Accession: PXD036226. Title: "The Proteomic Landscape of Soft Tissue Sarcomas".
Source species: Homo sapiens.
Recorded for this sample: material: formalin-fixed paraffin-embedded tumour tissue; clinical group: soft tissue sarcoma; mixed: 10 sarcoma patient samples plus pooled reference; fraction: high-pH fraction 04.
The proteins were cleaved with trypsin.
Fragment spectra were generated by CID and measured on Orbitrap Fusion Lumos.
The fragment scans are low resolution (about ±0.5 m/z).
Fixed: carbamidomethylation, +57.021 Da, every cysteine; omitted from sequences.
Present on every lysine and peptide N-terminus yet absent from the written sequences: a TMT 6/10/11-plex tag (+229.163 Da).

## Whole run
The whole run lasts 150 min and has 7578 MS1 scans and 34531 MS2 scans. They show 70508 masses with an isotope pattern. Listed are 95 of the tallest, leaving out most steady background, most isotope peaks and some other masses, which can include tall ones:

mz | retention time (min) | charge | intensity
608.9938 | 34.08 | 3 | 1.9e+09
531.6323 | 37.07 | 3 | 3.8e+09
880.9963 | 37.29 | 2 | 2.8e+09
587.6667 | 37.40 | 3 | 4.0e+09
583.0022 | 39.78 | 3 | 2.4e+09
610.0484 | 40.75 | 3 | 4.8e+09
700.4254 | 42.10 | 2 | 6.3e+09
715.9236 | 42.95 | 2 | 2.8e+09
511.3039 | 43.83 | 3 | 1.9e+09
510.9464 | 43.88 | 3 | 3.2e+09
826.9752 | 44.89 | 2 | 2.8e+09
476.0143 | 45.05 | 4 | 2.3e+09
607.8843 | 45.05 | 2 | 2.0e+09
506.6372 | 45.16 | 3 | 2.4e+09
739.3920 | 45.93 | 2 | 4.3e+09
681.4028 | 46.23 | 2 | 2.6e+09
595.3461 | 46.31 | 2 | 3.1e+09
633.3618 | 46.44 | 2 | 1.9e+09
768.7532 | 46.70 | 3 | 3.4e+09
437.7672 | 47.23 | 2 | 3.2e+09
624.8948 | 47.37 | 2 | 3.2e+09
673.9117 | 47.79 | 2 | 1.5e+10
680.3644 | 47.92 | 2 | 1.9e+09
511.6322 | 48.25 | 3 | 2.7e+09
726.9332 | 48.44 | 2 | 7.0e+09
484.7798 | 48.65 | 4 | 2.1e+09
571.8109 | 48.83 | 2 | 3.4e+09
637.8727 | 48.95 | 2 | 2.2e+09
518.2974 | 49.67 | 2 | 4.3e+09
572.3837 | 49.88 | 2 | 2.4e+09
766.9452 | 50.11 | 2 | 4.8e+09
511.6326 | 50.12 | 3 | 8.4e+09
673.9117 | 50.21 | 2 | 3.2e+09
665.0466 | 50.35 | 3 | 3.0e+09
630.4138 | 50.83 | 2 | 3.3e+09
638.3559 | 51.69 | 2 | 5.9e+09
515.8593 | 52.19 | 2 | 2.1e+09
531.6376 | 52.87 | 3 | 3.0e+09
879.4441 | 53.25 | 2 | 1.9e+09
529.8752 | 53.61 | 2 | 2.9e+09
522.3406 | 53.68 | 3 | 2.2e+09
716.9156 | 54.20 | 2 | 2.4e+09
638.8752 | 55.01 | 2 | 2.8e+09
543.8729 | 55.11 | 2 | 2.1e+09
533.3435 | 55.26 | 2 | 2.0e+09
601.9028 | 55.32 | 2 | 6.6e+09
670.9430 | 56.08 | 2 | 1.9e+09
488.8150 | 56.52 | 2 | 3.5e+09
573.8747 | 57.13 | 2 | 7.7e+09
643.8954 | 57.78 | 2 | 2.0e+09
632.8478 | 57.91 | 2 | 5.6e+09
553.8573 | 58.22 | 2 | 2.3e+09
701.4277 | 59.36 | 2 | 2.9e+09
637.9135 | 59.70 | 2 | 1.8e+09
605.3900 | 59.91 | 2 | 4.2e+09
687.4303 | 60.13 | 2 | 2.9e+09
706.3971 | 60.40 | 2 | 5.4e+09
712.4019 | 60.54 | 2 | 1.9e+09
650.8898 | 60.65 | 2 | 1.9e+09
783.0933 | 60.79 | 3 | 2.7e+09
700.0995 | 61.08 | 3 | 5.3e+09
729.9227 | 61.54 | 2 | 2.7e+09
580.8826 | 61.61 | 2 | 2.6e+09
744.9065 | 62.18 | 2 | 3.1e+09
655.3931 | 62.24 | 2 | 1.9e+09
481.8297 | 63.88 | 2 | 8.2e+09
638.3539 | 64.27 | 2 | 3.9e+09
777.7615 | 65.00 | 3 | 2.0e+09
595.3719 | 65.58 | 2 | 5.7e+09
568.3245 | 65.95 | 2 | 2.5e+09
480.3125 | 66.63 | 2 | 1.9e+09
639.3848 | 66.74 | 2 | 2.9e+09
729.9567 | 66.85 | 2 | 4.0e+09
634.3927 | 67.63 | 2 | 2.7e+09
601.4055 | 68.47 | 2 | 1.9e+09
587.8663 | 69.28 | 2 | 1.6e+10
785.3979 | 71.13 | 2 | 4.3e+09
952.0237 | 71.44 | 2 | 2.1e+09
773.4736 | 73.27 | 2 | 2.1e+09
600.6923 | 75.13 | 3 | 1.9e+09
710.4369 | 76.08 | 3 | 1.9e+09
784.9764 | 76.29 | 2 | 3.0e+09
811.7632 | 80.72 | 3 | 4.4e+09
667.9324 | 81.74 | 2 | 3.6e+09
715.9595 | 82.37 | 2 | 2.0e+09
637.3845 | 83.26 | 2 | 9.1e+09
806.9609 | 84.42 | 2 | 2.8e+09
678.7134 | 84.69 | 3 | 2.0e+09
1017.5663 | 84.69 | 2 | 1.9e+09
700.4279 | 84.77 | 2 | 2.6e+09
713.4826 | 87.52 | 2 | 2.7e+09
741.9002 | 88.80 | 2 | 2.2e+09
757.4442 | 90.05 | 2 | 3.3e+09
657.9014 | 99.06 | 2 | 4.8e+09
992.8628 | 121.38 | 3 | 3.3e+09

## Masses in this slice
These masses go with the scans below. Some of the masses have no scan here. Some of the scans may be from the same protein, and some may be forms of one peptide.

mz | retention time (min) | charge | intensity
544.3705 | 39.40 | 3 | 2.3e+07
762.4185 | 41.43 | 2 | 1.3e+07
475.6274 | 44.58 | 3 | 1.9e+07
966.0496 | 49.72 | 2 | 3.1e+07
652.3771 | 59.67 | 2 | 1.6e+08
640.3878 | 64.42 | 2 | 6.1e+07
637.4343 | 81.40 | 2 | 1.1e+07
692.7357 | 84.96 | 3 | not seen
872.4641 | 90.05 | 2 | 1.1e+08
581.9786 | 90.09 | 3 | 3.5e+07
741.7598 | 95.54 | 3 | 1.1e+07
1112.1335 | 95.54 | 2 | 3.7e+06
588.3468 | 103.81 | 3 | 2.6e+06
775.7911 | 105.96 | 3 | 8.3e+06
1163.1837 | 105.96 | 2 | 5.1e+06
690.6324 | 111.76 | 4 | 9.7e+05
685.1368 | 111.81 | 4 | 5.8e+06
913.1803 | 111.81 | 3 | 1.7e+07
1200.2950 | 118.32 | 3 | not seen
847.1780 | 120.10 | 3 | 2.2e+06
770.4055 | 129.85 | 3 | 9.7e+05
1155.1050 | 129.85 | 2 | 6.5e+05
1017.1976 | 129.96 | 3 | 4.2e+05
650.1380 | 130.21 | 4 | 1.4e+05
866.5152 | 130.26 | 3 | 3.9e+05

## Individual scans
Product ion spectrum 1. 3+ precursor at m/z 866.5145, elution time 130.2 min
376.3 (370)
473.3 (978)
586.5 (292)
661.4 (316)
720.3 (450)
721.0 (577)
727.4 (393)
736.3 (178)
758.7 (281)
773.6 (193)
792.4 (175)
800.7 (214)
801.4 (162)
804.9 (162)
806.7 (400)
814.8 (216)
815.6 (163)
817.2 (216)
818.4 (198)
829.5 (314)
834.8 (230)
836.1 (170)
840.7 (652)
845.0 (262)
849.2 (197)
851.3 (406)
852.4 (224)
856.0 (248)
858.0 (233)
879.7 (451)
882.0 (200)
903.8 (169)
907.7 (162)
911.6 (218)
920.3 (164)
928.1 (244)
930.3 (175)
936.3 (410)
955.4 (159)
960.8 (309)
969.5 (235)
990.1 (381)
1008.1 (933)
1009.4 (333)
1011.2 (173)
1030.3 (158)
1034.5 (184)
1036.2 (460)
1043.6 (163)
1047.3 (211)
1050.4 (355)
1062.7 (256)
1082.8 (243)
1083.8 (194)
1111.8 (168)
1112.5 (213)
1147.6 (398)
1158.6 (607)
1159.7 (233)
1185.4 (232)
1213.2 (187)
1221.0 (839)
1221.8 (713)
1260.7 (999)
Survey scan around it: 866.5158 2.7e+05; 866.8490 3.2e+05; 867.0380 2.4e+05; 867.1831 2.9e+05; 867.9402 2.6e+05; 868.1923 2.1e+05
Fragment assignments: 376.3 (y1) | 720.3 (y8++) | 727.4 (y4) | 758.7 (b9++) | 814.8 (b10++) | 817.2 (b5) | 834.8 (y10++) | 840.7 (y5) | 879.7 (b11++) | 936.3 (b12++) | 969.5 (y6) | 1009.4 (b13++) | 1043.6 (b7) | 1082.8 (y7 or b14++) | 1111.8 (b15++) | 1158.6 (b8) | 1159.7 (b8 isotope)
Interpretation: LSEEELLDKLEIFFGK
Chance of being right: 0.99

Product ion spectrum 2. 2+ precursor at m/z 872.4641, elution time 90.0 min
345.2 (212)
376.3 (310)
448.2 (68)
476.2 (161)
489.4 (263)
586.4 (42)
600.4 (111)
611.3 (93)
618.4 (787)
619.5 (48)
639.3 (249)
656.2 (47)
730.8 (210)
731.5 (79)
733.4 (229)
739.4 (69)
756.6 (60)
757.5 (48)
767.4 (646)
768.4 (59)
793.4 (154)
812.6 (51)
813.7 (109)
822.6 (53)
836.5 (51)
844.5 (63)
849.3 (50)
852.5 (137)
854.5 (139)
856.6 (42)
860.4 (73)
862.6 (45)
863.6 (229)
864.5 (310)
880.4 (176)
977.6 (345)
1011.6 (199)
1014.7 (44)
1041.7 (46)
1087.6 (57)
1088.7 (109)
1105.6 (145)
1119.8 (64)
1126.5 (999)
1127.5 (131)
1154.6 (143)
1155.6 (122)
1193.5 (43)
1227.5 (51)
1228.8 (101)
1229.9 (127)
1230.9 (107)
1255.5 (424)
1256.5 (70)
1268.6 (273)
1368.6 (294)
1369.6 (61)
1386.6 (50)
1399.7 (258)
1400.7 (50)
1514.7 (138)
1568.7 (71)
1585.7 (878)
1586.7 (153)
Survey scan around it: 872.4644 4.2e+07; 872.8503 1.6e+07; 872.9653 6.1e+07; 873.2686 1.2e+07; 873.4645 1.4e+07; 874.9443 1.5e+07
Fragment assignments: 345.2 (b1) | 376.3 (y1) | 448.2 (a2) | 476.2 (b2) | 489.4 (y2) | 600.4 (y3-H2O) | 611.3 (a3) | 618.4 (y3) | 619.5 (y3 isotope) | 639.3 (b3) | 733.4 (y4) | 739.4 (a4) | 767.4 (b4) | 768.4 (b4 isotope) | 862.6 (b5-H2O) | 863.6 (p-H2O++) | 864.5 (y5) | 880.4 (b5) | 977.6 (y6) | 1011.6 (b6) | 1087.6 (y7-H2O) | 1088.7 (y7-NH3) | 1105.6 (y7) | 1126.5 (b7) | 1127.5 (b7 isotope) | 1227.5 (a8) | 1255.5 (b8) | 1256.5 (b8 isotope) | 1268.6 (y8) | 1368.6 (b9) | 1369.6 (b9 isotope) | 1399.7 (y9) | 1400.7 (y9 isotope)
Interpretation: DMYQIMDEIK
Chance of being right: 0.99

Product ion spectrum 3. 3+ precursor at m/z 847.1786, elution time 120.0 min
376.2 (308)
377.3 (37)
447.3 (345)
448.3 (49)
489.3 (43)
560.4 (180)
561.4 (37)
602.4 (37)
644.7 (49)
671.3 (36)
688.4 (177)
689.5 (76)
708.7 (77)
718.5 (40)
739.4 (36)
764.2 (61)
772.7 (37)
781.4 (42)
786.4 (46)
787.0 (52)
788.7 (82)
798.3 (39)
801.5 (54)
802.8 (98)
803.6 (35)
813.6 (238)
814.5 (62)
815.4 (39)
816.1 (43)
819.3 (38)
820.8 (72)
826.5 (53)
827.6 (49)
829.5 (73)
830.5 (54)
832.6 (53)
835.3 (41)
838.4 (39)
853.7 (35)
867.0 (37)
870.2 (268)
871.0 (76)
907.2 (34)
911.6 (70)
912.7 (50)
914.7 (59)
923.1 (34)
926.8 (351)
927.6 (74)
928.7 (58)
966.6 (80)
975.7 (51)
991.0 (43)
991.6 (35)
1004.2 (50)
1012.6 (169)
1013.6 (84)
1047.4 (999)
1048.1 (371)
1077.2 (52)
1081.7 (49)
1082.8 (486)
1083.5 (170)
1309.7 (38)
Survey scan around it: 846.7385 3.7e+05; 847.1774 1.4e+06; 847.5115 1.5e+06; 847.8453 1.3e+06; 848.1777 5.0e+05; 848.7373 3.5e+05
Fragment assignments: 376.2 (y1) | 377.3 (y1 isotope) | 447.3 (y2) | 448.3 (y2 isotope) | 560.4 (y3) | 561.4 (y3 isotope) | 688.4 (y4) | 689.5 (y4 isotope) | 801.5 (y5) | 813.6 (b14++) | 870.2 (b15++) | 911.6 (b7) | 912.7 (b7 isotope) | 914.7 (y6) | 926.8 (b16++) | 1012.6 (b8) | 1047.4 (b18++) | 1081.7 (a9) | 1082.8 (b19++) | 1309.7 (b11)
Interpretation: AVLDGLLTPAECGVLLQLAK
Chance of being right: 0.99

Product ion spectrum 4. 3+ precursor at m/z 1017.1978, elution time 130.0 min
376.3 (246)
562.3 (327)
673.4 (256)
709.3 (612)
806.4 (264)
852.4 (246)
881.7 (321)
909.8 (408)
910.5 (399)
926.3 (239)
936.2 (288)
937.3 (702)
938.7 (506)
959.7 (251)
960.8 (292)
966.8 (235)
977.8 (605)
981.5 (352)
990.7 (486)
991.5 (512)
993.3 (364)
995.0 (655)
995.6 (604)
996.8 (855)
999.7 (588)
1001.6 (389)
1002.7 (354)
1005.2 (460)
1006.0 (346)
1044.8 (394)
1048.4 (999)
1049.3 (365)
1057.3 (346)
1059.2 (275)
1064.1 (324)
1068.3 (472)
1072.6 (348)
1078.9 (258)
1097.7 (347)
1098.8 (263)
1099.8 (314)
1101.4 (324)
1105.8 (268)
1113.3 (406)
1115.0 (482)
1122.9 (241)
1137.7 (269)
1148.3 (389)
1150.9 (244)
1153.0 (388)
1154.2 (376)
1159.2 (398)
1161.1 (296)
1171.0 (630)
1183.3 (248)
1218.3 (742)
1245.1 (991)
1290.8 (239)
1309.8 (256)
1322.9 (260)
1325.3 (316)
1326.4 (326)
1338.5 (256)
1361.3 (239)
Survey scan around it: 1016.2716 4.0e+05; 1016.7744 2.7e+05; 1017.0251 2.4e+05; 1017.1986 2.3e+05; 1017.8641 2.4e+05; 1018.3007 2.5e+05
Fragment assignments: -
Interpretation: no confident match

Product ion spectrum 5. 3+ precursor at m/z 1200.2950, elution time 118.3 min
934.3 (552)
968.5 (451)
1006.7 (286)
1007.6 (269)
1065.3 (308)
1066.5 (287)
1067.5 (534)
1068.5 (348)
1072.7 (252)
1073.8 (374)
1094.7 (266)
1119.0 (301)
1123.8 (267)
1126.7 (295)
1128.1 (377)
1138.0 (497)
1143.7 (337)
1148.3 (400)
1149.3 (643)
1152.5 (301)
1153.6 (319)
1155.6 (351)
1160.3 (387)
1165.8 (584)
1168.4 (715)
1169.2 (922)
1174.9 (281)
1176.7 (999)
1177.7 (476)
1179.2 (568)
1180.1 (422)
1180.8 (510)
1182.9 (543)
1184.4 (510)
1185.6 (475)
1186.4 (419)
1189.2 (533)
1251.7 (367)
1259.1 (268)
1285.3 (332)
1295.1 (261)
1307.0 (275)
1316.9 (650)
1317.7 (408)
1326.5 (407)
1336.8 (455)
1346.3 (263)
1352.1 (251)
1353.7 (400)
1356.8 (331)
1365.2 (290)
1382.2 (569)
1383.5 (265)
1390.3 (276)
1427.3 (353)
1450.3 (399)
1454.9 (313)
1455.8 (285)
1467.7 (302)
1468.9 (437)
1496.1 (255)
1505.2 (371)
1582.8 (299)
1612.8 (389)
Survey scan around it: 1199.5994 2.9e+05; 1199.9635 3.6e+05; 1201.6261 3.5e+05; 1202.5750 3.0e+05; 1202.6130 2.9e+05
Fragment assignments: 934.3 (b15++) | 1006.7 (b6) | 1123.8 (b18++) | 1251.7 (y9) | 1467.7 (b11)
Interpretation: YWVNTLSSSSLLTNADYTTGQVFDLSEK as its M+1 isotope
Chance of being right: 0.40
Lower-ranked matches: YWVN(+0.98)TLSSSSLLTNADYTTGQVFDLSEK [0.05]

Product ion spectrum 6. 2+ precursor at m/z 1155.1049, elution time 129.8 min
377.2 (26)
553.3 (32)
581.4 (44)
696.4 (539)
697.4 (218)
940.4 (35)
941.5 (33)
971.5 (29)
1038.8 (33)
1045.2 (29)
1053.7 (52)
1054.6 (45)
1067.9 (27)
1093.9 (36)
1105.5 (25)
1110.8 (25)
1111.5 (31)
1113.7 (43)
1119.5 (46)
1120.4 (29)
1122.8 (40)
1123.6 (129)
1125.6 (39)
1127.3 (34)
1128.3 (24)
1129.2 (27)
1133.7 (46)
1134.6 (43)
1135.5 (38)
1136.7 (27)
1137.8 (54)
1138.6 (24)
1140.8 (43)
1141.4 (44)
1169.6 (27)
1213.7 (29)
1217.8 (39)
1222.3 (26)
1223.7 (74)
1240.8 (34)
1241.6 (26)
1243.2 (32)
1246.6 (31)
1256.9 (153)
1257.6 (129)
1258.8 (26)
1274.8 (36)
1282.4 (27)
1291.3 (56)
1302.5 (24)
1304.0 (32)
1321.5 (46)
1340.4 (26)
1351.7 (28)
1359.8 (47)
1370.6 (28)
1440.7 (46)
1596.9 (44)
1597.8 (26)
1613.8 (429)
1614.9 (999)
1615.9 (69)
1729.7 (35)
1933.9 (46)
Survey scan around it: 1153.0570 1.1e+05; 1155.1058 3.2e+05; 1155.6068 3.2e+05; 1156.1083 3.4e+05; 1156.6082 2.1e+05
Fragment assignments: 377.2 (b1) | 553.3 (a3) | 581.4 (b3) | 696.4 (b4) | 697.4 (b4 isotope) | 940.4 (b6) | 1053.7 (b7) | 1123.6 (b8-NH3) | 1140.8 (b8) | 1169.6 (y9) | 1213.7 (a9) | 1223.7 (b9-H2O) | 1256.9 (y10) | 1351.7 (y11-H2O) | 1613.8 (y13)
Interpretation: FGFDPFISTNIQYFLDR
Chance of being right: 0.99

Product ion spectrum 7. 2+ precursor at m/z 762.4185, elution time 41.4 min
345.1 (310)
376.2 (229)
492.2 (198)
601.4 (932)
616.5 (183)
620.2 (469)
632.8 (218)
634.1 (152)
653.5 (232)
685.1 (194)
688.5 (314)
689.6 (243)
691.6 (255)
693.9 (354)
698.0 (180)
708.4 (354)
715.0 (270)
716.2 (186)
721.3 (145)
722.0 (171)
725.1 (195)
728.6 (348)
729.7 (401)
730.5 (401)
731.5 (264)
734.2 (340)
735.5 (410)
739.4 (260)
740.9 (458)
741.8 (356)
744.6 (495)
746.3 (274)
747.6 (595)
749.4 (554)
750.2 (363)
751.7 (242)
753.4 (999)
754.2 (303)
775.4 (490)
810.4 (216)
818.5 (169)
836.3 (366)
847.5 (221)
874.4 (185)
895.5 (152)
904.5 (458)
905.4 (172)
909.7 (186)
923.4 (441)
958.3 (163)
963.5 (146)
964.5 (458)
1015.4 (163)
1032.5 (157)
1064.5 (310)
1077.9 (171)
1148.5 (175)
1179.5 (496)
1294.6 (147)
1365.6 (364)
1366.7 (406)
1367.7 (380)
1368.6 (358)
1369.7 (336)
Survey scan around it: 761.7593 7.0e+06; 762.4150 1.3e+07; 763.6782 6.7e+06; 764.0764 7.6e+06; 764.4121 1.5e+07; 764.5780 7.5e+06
Fragment assignments: 345.1 (b1) | 376.2 (y1) | 492.2 (b2) | 601.4 (y3) | 620.2 (b3) | 688.5 (y4) | 721.3 (a4) | 749.4 (b4) | 753.4 (p-H2O++) | 775.4 (y5) | 836.3 (b5) | 904.5 (y6) | 905.4 (y6 isotope) | 923.4 (b6) | 1015.4 (y7-NH3) | 1032.5 (y7) | 1148.5 (b8) | 1179.5 (y8)
Interpretation: DFQESSPQK
Chance of being right: 0.99

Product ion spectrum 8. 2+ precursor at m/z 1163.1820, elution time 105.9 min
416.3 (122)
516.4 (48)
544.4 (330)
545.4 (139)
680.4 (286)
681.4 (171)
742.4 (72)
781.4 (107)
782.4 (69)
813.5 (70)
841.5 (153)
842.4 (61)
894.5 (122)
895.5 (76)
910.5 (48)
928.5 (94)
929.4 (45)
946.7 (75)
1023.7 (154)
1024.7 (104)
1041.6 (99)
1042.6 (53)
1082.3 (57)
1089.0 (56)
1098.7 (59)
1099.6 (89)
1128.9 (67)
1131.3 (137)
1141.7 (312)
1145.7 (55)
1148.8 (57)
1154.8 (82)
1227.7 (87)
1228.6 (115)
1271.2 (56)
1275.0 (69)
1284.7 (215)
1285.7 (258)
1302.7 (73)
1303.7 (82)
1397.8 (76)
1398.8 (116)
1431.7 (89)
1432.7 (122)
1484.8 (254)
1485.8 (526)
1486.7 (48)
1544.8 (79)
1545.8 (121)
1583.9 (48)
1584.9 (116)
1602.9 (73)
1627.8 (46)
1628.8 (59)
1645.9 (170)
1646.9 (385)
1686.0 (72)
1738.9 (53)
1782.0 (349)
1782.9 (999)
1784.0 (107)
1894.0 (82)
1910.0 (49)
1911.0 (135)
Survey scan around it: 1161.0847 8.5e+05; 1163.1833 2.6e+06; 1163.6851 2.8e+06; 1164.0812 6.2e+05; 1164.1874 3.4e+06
Fragment assignments: 416.3 (b2) | 516.4 (a3) | 544.4 (b3) | 545.4 (b3 isotope) | 680.4 (y6) | 742.4 (b5) | 781.4 (y7) | 782.4 (y7 isotope) | 813.5 (a6) | 841.5 (b6) | 842.4 (b6 isotope) | 894.5 (y8) | 895.5 (y8 isotope) | 910.5 (b7-H2O) | 928.5 (b7) | 929.4 (b7 isotope) | 946.7 (y18-H2O++) | 1023.7 (y9 or b8-H2O) | 1041.6 (b8) | 1042.6 (b8 isotope) | 1098.7 (b9) | 1227.7 (y11) | 1284.7 (y12) | 1285.7 (b11-NH3) | 1302.7 (b11) | 1397.8 (y13) | 1431.7 (b12) | 1484.8 (y14) | 1544.8 (b13) | 1583.9 (y15) | 1627.8 (b14-H2O) | 1628.8 (b14-NH3) | 1645.9 (b14) | 1782.0 (y17) | 1910.0 (y18)
Interpretation: SVQPTVSLGGFEITPPVVLR
Chance of being right: 0.99

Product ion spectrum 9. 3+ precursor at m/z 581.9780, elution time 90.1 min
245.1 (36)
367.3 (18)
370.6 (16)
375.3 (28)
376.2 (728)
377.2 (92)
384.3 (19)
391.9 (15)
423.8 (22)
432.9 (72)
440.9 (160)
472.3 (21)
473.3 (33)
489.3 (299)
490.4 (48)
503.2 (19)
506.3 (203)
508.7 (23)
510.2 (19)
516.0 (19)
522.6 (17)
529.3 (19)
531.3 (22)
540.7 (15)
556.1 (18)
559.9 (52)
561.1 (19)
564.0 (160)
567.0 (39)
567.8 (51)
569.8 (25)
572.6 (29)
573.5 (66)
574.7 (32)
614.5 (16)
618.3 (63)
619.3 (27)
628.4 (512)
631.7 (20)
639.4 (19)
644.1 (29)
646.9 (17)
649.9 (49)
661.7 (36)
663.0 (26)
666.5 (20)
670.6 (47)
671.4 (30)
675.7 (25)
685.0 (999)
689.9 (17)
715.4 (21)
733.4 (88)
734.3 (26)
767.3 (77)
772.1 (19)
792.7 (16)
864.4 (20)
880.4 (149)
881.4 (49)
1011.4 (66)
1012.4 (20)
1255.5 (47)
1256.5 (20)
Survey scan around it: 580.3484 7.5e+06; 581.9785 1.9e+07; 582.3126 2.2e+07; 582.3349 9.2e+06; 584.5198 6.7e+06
The same neutral mass as scan 2, at another charge and at about the same time. Recurring here: scan 2's b5, b6, b8, y1, y2, y3, y4 and y5.
Fragment assignments: 376.2 (y1) | 377.2 (y1 isotope) | 432.9 (y5++) | 440.9 (b5++) | 472.3 (y2-NH3) | 489.3 (y2) | 490.4 (y2 isotope) | 506.3 (b6++) | 564.0 (b7++) | 618.3 (y3) | 628.4 (b8++) | 685.0 (b9++) | 715.4 (y4-H2O) | 733.4 (y4) | 734.3 (y4 isotope) | 767.3 (b4) | 864.4 (y5) | 880.4 (b5) | 881.4 (b5 isotope) | 1011.4 (b6) | 1012.4 (b6 isotope) | 1255.5 (b8) | 1256.5 (b8 isotope)
Interpretation: DMYQIMDEIK
Chance of being right: 0.99

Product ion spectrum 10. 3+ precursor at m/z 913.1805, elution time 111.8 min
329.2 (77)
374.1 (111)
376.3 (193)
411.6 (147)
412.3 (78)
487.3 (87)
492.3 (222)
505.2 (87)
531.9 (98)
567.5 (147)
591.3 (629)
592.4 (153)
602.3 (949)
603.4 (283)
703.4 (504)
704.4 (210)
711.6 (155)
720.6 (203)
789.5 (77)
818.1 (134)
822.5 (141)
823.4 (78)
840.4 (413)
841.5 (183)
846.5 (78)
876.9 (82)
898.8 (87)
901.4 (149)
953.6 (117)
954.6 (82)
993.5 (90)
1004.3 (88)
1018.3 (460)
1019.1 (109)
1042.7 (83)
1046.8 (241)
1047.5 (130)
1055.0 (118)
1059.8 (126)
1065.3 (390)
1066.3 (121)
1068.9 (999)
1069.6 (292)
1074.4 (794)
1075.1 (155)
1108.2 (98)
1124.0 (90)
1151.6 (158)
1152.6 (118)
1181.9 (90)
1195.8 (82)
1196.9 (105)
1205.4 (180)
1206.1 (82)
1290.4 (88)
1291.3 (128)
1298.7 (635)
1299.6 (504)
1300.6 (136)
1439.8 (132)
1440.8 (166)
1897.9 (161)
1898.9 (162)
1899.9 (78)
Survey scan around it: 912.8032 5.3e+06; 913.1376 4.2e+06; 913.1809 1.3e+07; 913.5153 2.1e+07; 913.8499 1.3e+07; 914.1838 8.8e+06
Fragment assignments: 329.2 (b1) | 376.3 (y1) | 487.3 (y2-H2O) | 492.3 (b2) | 505.2 (y2) | 591.3 (b3) | 592.4 (b3 isotope) | 602.3 (y3) | 603.4 (y3 isotope) | 703.4 (y4) | 704.4 (y4 isotope) | 711.6 (y10-H2O++) | 720.6 (y10++) | 789.5 (b5) | 822.5 (y5-H2O) | 840.4 (y5) | 841.5 (y5 isotope) | 846.5 (b6) | 953.6 (y6) | 954.6 (y6 isotope) | 993.5 (b7) | 1018.3 (b16++) | 1059.8 (b17-H2O++) | 1068.9 (b17++) | 1074.4 (y17++) | 1108.2 (b18-H2O++) | 1124.0 (y18++) | 1151.6 (b9) | 1152.6 (b9 isotope) | 1181.9 (b19++) | 1205.4 (y19++) | 1298.7 (b10) | 1299.6 (b10 isotope) | 1439.8 (y10) | 1897.9 (b15) | 1898.9 (b15 isotope)
Interpretation: VYVPTGFSAFPFELLHTPEK
Chance of being right: 0.99

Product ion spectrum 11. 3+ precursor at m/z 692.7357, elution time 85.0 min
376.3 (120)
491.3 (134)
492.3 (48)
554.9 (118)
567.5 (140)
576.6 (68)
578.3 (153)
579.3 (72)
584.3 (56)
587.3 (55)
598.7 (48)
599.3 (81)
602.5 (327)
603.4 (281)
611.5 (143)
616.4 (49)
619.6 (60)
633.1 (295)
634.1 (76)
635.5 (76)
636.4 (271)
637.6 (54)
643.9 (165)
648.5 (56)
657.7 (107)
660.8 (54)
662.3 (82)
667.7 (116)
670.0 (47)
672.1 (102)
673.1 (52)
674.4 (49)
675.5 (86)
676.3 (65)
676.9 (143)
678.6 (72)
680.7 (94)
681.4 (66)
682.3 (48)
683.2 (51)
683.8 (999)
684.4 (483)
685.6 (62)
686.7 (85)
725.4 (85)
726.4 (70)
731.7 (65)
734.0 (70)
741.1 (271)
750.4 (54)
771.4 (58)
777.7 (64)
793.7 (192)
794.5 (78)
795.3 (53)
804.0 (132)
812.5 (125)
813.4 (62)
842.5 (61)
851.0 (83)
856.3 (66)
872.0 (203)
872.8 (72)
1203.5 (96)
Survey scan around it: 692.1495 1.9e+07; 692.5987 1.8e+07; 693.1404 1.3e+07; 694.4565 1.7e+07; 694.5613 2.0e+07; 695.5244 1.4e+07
Fragment assignments: 376.3 (y1) | 491.3 (y2) | 492.3 (y2 isotope) | 567.5 (b10-H2O++) | 578.3 (y3) | 579.3 (y3 isotope) | 599.3 (b4) | 633.1 (b11++) | 676.9 (b12++) | 725.4 (y4) | 741.1 (b13-H2O++) | 793.7 (b14++) | 812.5 (y5) | 813.4 (y5 isotope) | 851.0 (b15++)
Interpretation: ALNAPPGTSLISFSDK
Chance of being right: 0.90

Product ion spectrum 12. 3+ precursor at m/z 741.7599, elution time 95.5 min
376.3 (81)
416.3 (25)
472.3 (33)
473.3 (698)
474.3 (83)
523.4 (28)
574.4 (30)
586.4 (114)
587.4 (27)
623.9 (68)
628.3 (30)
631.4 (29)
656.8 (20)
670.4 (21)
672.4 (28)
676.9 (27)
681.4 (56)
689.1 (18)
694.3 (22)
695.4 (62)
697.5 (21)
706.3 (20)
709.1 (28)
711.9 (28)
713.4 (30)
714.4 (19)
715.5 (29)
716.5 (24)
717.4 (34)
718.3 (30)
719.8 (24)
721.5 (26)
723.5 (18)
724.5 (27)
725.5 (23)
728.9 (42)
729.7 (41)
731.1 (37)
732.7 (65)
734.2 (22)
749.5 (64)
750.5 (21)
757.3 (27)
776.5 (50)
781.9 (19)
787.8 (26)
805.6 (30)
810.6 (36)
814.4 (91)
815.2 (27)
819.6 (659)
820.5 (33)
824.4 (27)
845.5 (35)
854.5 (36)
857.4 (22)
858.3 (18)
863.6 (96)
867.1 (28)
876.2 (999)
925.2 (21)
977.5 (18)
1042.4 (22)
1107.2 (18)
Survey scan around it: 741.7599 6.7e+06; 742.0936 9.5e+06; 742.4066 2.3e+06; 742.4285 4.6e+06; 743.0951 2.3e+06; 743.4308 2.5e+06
Fragment assignments: 376.3 (y1) | 416.3 (b1) | 473.3 (y2) | 474.3 (y2 isotope) | 574.4 (b3) | 586.4 (y3) | 587.4 (y3 isotope) | 631.4 (b4) | 749.5 (y4) | 750.5 (y4 isotope) | 819.6 (b13++) | 845.5 (b6) | 876.2 (b14++)
Interpretation: WSAGLTSSQVDLYIPK
Chance of being right: 0.99

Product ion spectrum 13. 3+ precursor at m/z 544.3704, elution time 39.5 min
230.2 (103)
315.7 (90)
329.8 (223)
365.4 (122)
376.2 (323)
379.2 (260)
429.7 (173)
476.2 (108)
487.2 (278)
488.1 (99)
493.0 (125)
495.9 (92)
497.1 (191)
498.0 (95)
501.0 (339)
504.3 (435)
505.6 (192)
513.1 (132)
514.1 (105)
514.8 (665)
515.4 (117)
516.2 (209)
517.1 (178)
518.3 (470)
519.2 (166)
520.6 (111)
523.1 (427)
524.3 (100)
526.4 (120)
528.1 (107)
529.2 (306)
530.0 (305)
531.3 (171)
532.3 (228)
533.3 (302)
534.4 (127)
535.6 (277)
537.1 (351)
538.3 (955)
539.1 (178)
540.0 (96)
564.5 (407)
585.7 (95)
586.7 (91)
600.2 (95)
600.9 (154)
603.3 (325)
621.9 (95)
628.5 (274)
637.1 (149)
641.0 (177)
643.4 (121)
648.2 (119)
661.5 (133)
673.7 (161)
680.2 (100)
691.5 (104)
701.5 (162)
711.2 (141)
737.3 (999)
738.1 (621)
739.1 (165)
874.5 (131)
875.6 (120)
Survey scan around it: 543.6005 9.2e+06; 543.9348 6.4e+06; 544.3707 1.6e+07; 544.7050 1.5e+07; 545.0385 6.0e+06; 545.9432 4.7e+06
Fragment assignments: 376.2 (y1) | 504.3 (y2) | 514.8 (b5++) | 523.1 (y7++) | 538.3 (p-H2O+++) | 564.5 (b6++) | 603.3 (y3) | 628.5 (b7++)
Interpretation: KLISQVQK
Chance of being right: 0.90

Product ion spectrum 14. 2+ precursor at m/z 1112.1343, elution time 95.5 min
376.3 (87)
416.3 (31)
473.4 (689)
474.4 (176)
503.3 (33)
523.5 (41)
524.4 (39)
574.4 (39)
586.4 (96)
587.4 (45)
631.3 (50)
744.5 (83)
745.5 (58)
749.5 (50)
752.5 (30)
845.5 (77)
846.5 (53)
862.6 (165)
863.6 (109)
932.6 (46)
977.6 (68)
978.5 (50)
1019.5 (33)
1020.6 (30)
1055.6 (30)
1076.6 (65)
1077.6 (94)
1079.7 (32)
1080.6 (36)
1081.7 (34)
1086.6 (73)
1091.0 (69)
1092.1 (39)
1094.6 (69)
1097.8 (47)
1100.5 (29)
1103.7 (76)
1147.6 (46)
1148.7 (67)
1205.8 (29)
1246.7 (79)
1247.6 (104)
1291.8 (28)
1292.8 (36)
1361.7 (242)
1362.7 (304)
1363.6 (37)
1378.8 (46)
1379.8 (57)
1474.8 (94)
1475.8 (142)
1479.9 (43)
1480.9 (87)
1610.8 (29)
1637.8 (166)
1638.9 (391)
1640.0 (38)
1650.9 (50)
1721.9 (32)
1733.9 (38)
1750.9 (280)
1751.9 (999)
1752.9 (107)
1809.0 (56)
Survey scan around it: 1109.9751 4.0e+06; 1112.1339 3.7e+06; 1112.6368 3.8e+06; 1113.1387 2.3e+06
Same neutral mass as scan 12, in a different charge state and at about the same time. The peaks in common include scan 12's b1, b3, b4, b6, y1, y2, y3 and y4.
Fragment assignments: 376.3 (y1) | 416.3 (b1) | 473.4 (y2) | 474.4 (y2 isotope) | 503.3 (b2) | 574.4 (b3) | 586.4 (y3) | 587.4 (y3 isotope) | 631.3 (b4) | 744.5 (b5) | 749.5 (y4) | 845.5 (b6) | 846.5 (b6 isotope) | 862.6 (y5) | 863.6 (y5 isotope) | 932.6 (b7) | 977.6 (y6) | 978.5 (y6 isotope) | 1019.5 (b8) | 1076.6 (y7) | 1147.6 (b9) | 1246.7 (b10) | 1291.8 (y9) | 1361.7 (b11) | 1378.8 (y10) | 1474.8 (b12) | 1479.9 (y11) | 1637.8 (b13) | 1733.9 (b14-NH3) | 1750.9 (b14)
Interpretation: WSAGLTSSQVDLYIPK
Chance of being right: 0.99

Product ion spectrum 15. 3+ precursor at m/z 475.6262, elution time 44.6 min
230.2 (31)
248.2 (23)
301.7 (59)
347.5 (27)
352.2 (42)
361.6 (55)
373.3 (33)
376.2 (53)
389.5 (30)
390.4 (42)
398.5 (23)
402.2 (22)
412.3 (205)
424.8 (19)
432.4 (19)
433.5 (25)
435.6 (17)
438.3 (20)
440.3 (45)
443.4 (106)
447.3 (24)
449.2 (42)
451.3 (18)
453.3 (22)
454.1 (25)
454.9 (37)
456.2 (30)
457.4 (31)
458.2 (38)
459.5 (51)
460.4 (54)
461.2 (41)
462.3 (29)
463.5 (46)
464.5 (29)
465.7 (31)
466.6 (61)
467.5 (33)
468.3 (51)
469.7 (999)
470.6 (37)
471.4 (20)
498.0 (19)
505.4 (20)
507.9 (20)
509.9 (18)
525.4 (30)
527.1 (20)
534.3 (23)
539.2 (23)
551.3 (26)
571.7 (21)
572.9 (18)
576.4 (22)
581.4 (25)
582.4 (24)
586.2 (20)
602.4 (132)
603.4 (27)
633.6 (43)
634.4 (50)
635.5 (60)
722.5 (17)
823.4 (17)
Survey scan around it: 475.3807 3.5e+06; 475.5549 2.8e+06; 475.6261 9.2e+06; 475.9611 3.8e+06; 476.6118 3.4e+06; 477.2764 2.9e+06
Relative to scan 10, the neutral mass is about 1312.66 Da lighter. Recurring here: that scan's y1, y2 and y3. Moved by the same mass, divided by the ion's charge: scan 10's b17++ to 412.3 (b5++ here).
Fragment assignments: 376.2 (y1) | 412.3 (b5++) | 469.7 (p-H2O+++) | 505.4 (y2) | 602.4 (y3) | 603.4 (y3 isotope) | 722.5 (b4)
Interpretation: ELLHTPEK
Chance of being right: 0.95

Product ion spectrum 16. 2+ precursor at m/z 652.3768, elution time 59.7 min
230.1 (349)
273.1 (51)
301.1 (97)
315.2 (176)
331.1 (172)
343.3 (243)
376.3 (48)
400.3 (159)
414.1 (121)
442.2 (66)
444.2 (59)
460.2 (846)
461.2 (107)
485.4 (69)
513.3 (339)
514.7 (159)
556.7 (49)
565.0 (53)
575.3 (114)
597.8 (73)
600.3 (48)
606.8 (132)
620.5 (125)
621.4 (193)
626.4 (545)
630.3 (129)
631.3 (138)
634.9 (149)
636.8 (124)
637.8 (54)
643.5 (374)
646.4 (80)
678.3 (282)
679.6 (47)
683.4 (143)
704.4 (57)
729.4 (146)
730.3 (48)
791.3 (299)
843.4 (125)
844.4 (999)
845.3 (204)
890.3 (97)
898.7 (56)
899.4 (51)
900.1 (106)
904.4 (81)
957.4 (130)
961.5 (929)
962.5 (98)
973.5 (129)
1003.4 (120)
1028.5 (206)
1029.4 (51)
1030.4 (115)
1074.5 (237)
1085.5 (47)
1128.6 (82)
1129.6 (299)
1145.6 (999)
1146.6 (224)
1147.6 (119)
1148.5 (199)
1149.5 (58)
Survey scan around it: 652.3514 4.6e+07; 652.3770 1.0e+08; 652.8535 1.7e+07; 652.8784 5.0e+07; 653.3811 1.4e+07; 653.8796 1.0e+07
Fragment assignments: 315.2 (a1) | 343.3 (b1) | 400.3 (b2) | 444.2 (y4-NH3) | 461.2 (y4) | 485.4 (a3) | 513.3 (b3) | 621.4 (y5) | 626.4 (b4) | 643.5 (p-H2O++) | 678.3 (y6) | 683.4 (b5) | 791.3 (y7) | 843.4 (b6) | 904.4 (y8) | 957.4 (b7) | 961.5 (y9) | 962.5 (y9 isotope) | 1028.5 (b8) | 1029.4 (b8 isotope) | 1129.6 (b9)
Interpretation: IGLLGCNATR
Chance of being right: 0.99

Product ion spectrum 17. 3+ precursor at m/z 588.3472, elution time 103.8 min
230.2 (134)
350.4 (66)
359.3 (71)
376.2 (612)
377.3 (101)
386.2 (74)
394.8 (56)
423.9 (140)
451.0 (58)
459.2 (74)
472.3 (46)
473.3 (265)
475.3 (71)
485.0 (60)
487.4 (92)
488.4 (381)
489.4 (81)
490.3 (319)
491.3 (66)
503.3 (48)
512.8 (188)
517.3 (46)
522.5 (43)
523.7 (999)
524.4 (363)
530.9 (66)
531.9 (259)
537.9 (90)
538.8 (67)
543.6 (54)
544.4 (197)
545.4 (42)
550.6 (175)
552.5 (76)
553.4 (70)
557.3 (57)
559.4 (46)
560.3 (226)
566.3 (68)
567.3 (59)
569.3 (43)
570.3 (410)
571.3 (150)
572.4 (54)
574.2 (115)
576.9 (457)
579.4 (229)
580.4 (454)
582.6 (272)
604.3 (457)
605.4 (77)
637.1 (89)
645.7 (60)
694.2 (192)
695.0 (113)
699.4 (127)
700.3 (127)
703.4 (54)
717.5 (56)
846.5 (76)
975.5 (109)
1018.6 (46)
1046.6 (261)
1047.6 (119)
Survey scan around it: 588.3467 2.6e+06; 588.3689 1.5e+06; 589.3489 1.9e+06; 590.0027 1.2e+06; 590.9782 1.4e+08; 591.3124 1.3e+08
Fragment assignments: 376.2 (y1) | 377.3 (y1 isotope) | 394.8 (y5++) | 423.9 (b5++) | 459.2 (y6++) | 473.3 (y2-NH3) | 488.4 (b6++) | 490.3 (y2) | 491.3 (y2 isotope) | 523.7 (b7++) | 569.3 (b3-NH3) | 580.4 (b8++) | 582.6 (p-H2O+++) | 604.3 (y3) | 605.4 (y3 isotope) | 694.2 (b10++) | 699.4 (b4) | 700.3 (y4-NH3) | 717.5 (y4) | 846.5 (b5) | 975.5 (b6) | 1046.6 (b7) | 1047.6 (b7 isotope)
Interpretation: LENLFEALNNK
Chance of being right: 0.99

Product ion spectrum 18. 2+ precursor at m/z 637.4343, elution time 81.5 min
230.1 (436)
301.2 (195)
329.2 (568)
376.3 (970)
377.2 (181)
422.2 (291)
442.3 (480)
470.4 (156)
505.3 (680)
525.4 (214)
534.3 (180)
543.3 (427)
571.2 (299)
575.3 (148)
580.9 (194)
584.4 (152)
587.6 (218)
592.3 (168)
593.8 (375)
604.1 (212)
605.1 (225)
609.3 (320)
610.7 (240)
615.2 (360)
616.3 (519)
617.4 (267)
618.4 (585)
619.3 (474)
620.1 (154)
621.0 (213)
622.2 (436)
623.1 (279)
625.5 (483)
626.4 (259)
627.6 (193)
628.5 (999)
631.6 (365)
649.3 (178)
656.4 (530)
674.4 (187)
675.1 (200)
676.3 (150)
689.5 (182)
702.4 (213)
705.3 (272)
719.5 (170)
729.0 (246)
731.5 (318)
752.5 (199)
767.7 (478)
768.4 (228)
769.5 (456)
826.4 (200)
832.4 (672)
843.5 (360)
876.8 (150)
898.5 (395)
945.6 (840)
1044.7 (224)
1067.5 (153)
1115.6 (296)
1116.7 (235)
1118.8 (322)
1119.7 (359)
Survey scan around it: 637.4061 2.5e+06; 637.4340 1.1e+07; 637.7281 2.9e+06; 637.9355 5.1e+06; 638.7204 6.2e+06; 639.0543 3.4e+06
Fragment assignments: 301.2 (a1) | 329.2 (b1) | 376.3 (y1) | 377.2 (y1 isotope) | 442.3 (b2) | 505.3 (y2) | 525.4 (b3-H2O) | 543.3 (b3) | 618.4 (y3) | 628.5 (p-H2O++) | 656.4 (b4) | 731.5 (y4) | 769.5 (b5) | 832.4 (y5) | 898.5 (b6) | 945.6 (y6)
Interpretation: VLTLIEK
Chance of being right: 0.95

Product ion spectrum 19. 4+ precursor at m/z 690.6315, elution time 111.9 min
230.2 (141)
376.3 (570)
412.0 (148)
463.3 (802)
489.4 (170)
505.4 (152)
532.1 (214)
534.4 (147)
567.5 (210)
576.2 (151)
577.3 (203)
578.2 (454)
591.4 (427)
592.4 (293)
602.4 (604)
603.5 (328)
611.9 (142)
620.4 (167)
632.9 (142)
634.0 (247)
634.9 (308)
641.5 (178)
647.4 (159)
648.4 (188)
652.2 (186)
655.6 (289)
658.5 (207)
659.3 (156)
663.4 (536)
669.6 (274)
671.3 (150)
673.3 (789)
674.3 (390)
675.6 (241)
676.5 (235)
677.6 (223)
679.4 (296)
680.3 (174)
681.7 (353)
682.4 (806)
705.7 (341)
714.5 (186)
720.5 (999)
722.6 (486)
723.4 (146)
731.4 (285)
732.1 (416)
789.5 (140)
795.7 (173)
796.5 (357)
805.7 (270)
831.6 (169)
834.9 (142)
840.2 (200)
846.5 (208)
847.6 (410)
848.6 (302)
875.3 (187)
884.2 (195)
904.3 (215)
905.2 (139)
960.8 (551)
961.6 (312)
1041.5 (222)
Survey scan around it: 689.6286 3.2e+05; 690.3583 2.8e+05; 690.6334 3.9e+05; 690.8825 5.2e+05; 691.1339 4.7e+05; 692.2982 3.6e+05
Fragment assignments: 376.3 (y1) | 505.4 (y2) | 591.4 (b3) | 602.4 (y3) | 731.4 (y10++) | 789.5 (b5) | 846.5 (b6) | 847.6 (b13++) | 884.2 (y13++) | 904.3 (b14++) | 960.8 (b15++)
Interpretation: VYVPTGFSAFPFELLHTPEK plus a sodium ion in place of a proton (+21.982 Da), site not determined
Chance of being right: 0.40

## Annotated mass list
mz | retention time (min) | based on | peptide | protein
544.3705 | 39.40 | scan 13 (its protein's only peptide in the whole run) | KLISQVQK | NCAPD3 (rests on one peptide)
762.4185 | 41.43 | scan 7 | DFQESSPQK | MAP1A
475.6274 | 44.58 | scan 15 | ELLHTPEK | EPHX1
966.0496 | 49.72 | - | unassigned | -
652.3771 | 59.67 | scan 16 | IGLLGCNATR | AGXT
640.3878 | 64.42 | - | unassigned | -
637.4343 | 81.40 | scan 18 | VLTLIEK | LRP1 (or a close relative)
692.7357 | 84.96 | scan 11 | ALNAPPGTSLISFSDK | AGXT
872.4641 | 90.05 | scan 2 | DMYQIMDEIK | AGXT
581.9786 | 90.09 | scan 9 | DMYQIMDEIK | AGXT
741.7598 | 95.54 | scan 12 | WSAGLTSSQVDLYIPK | SERPINA6
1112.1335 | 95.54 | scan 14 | WSAGLTSSQVDLYIPK | SERPINA6
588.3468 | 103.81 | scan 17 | LENLFEALNNK | CASP14, a contaminant
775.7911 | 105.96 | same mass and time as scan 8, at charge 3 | SVQPTVSLGGFEITPPVVLR | NPM1
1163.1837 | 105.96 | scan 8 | SVQPTVSLGGFEITPPVVLR | NPM1
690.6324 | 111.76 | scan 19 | VYVPTGFSAFPFELLHTPEK and a sodium ion in place of a proton (+21.982 Da), position not fixed by the fragments (only a guess) | EPHX1, if the peptide is right
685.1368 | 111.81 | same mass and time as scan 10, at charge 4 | VYVPTGFSAFPFELLHTPEK | EPHX1
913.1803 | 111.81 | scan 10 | VYVPTGFSAFPFELLHTPEK | EPHX1
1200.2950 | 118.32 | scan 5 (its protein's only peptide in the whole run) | YWVNTLSSSSLLTNADYTTGQVFDLSEK as its M+1 isotope (only a guess) | COPS5, if the peptide is right (rests on one peptide)
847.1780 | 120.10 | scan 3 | AVLDGLLTPAECGVLLQLAK | P3H3
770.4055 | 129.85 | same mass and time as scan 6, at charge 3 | FGFDPFISTNIQYFLDR | PDK3
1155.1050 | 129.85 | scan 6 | FGFDPFISTNIQYFLDR | PDK3
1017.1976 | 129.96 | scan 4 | unassigned | -
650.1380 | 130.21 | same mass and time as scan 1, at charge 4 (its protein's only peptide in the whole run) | LSEEELLDKLEIFFGK | IFI35 (rests on one peptide)
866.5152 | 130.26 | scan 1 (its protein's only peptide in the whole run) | LSEEELLDKLEIFFGK | IFI35 (rests on one peptide)

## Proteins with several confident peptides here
- Scans 2, 9, 11 and 16: 3 peptides of Alanine--glyoxylate aminotransferase (AGXT, P21549). These scans cover residues 52-61, 210-225 and 361-370 of its 392 residues.
- Scans 10 and 15: 2 peptides of Epoxide hydrolase 1 (EPHX1, P07099). These scans cover residues 392-411 of its 455 residues. Scan 19 may belong here too.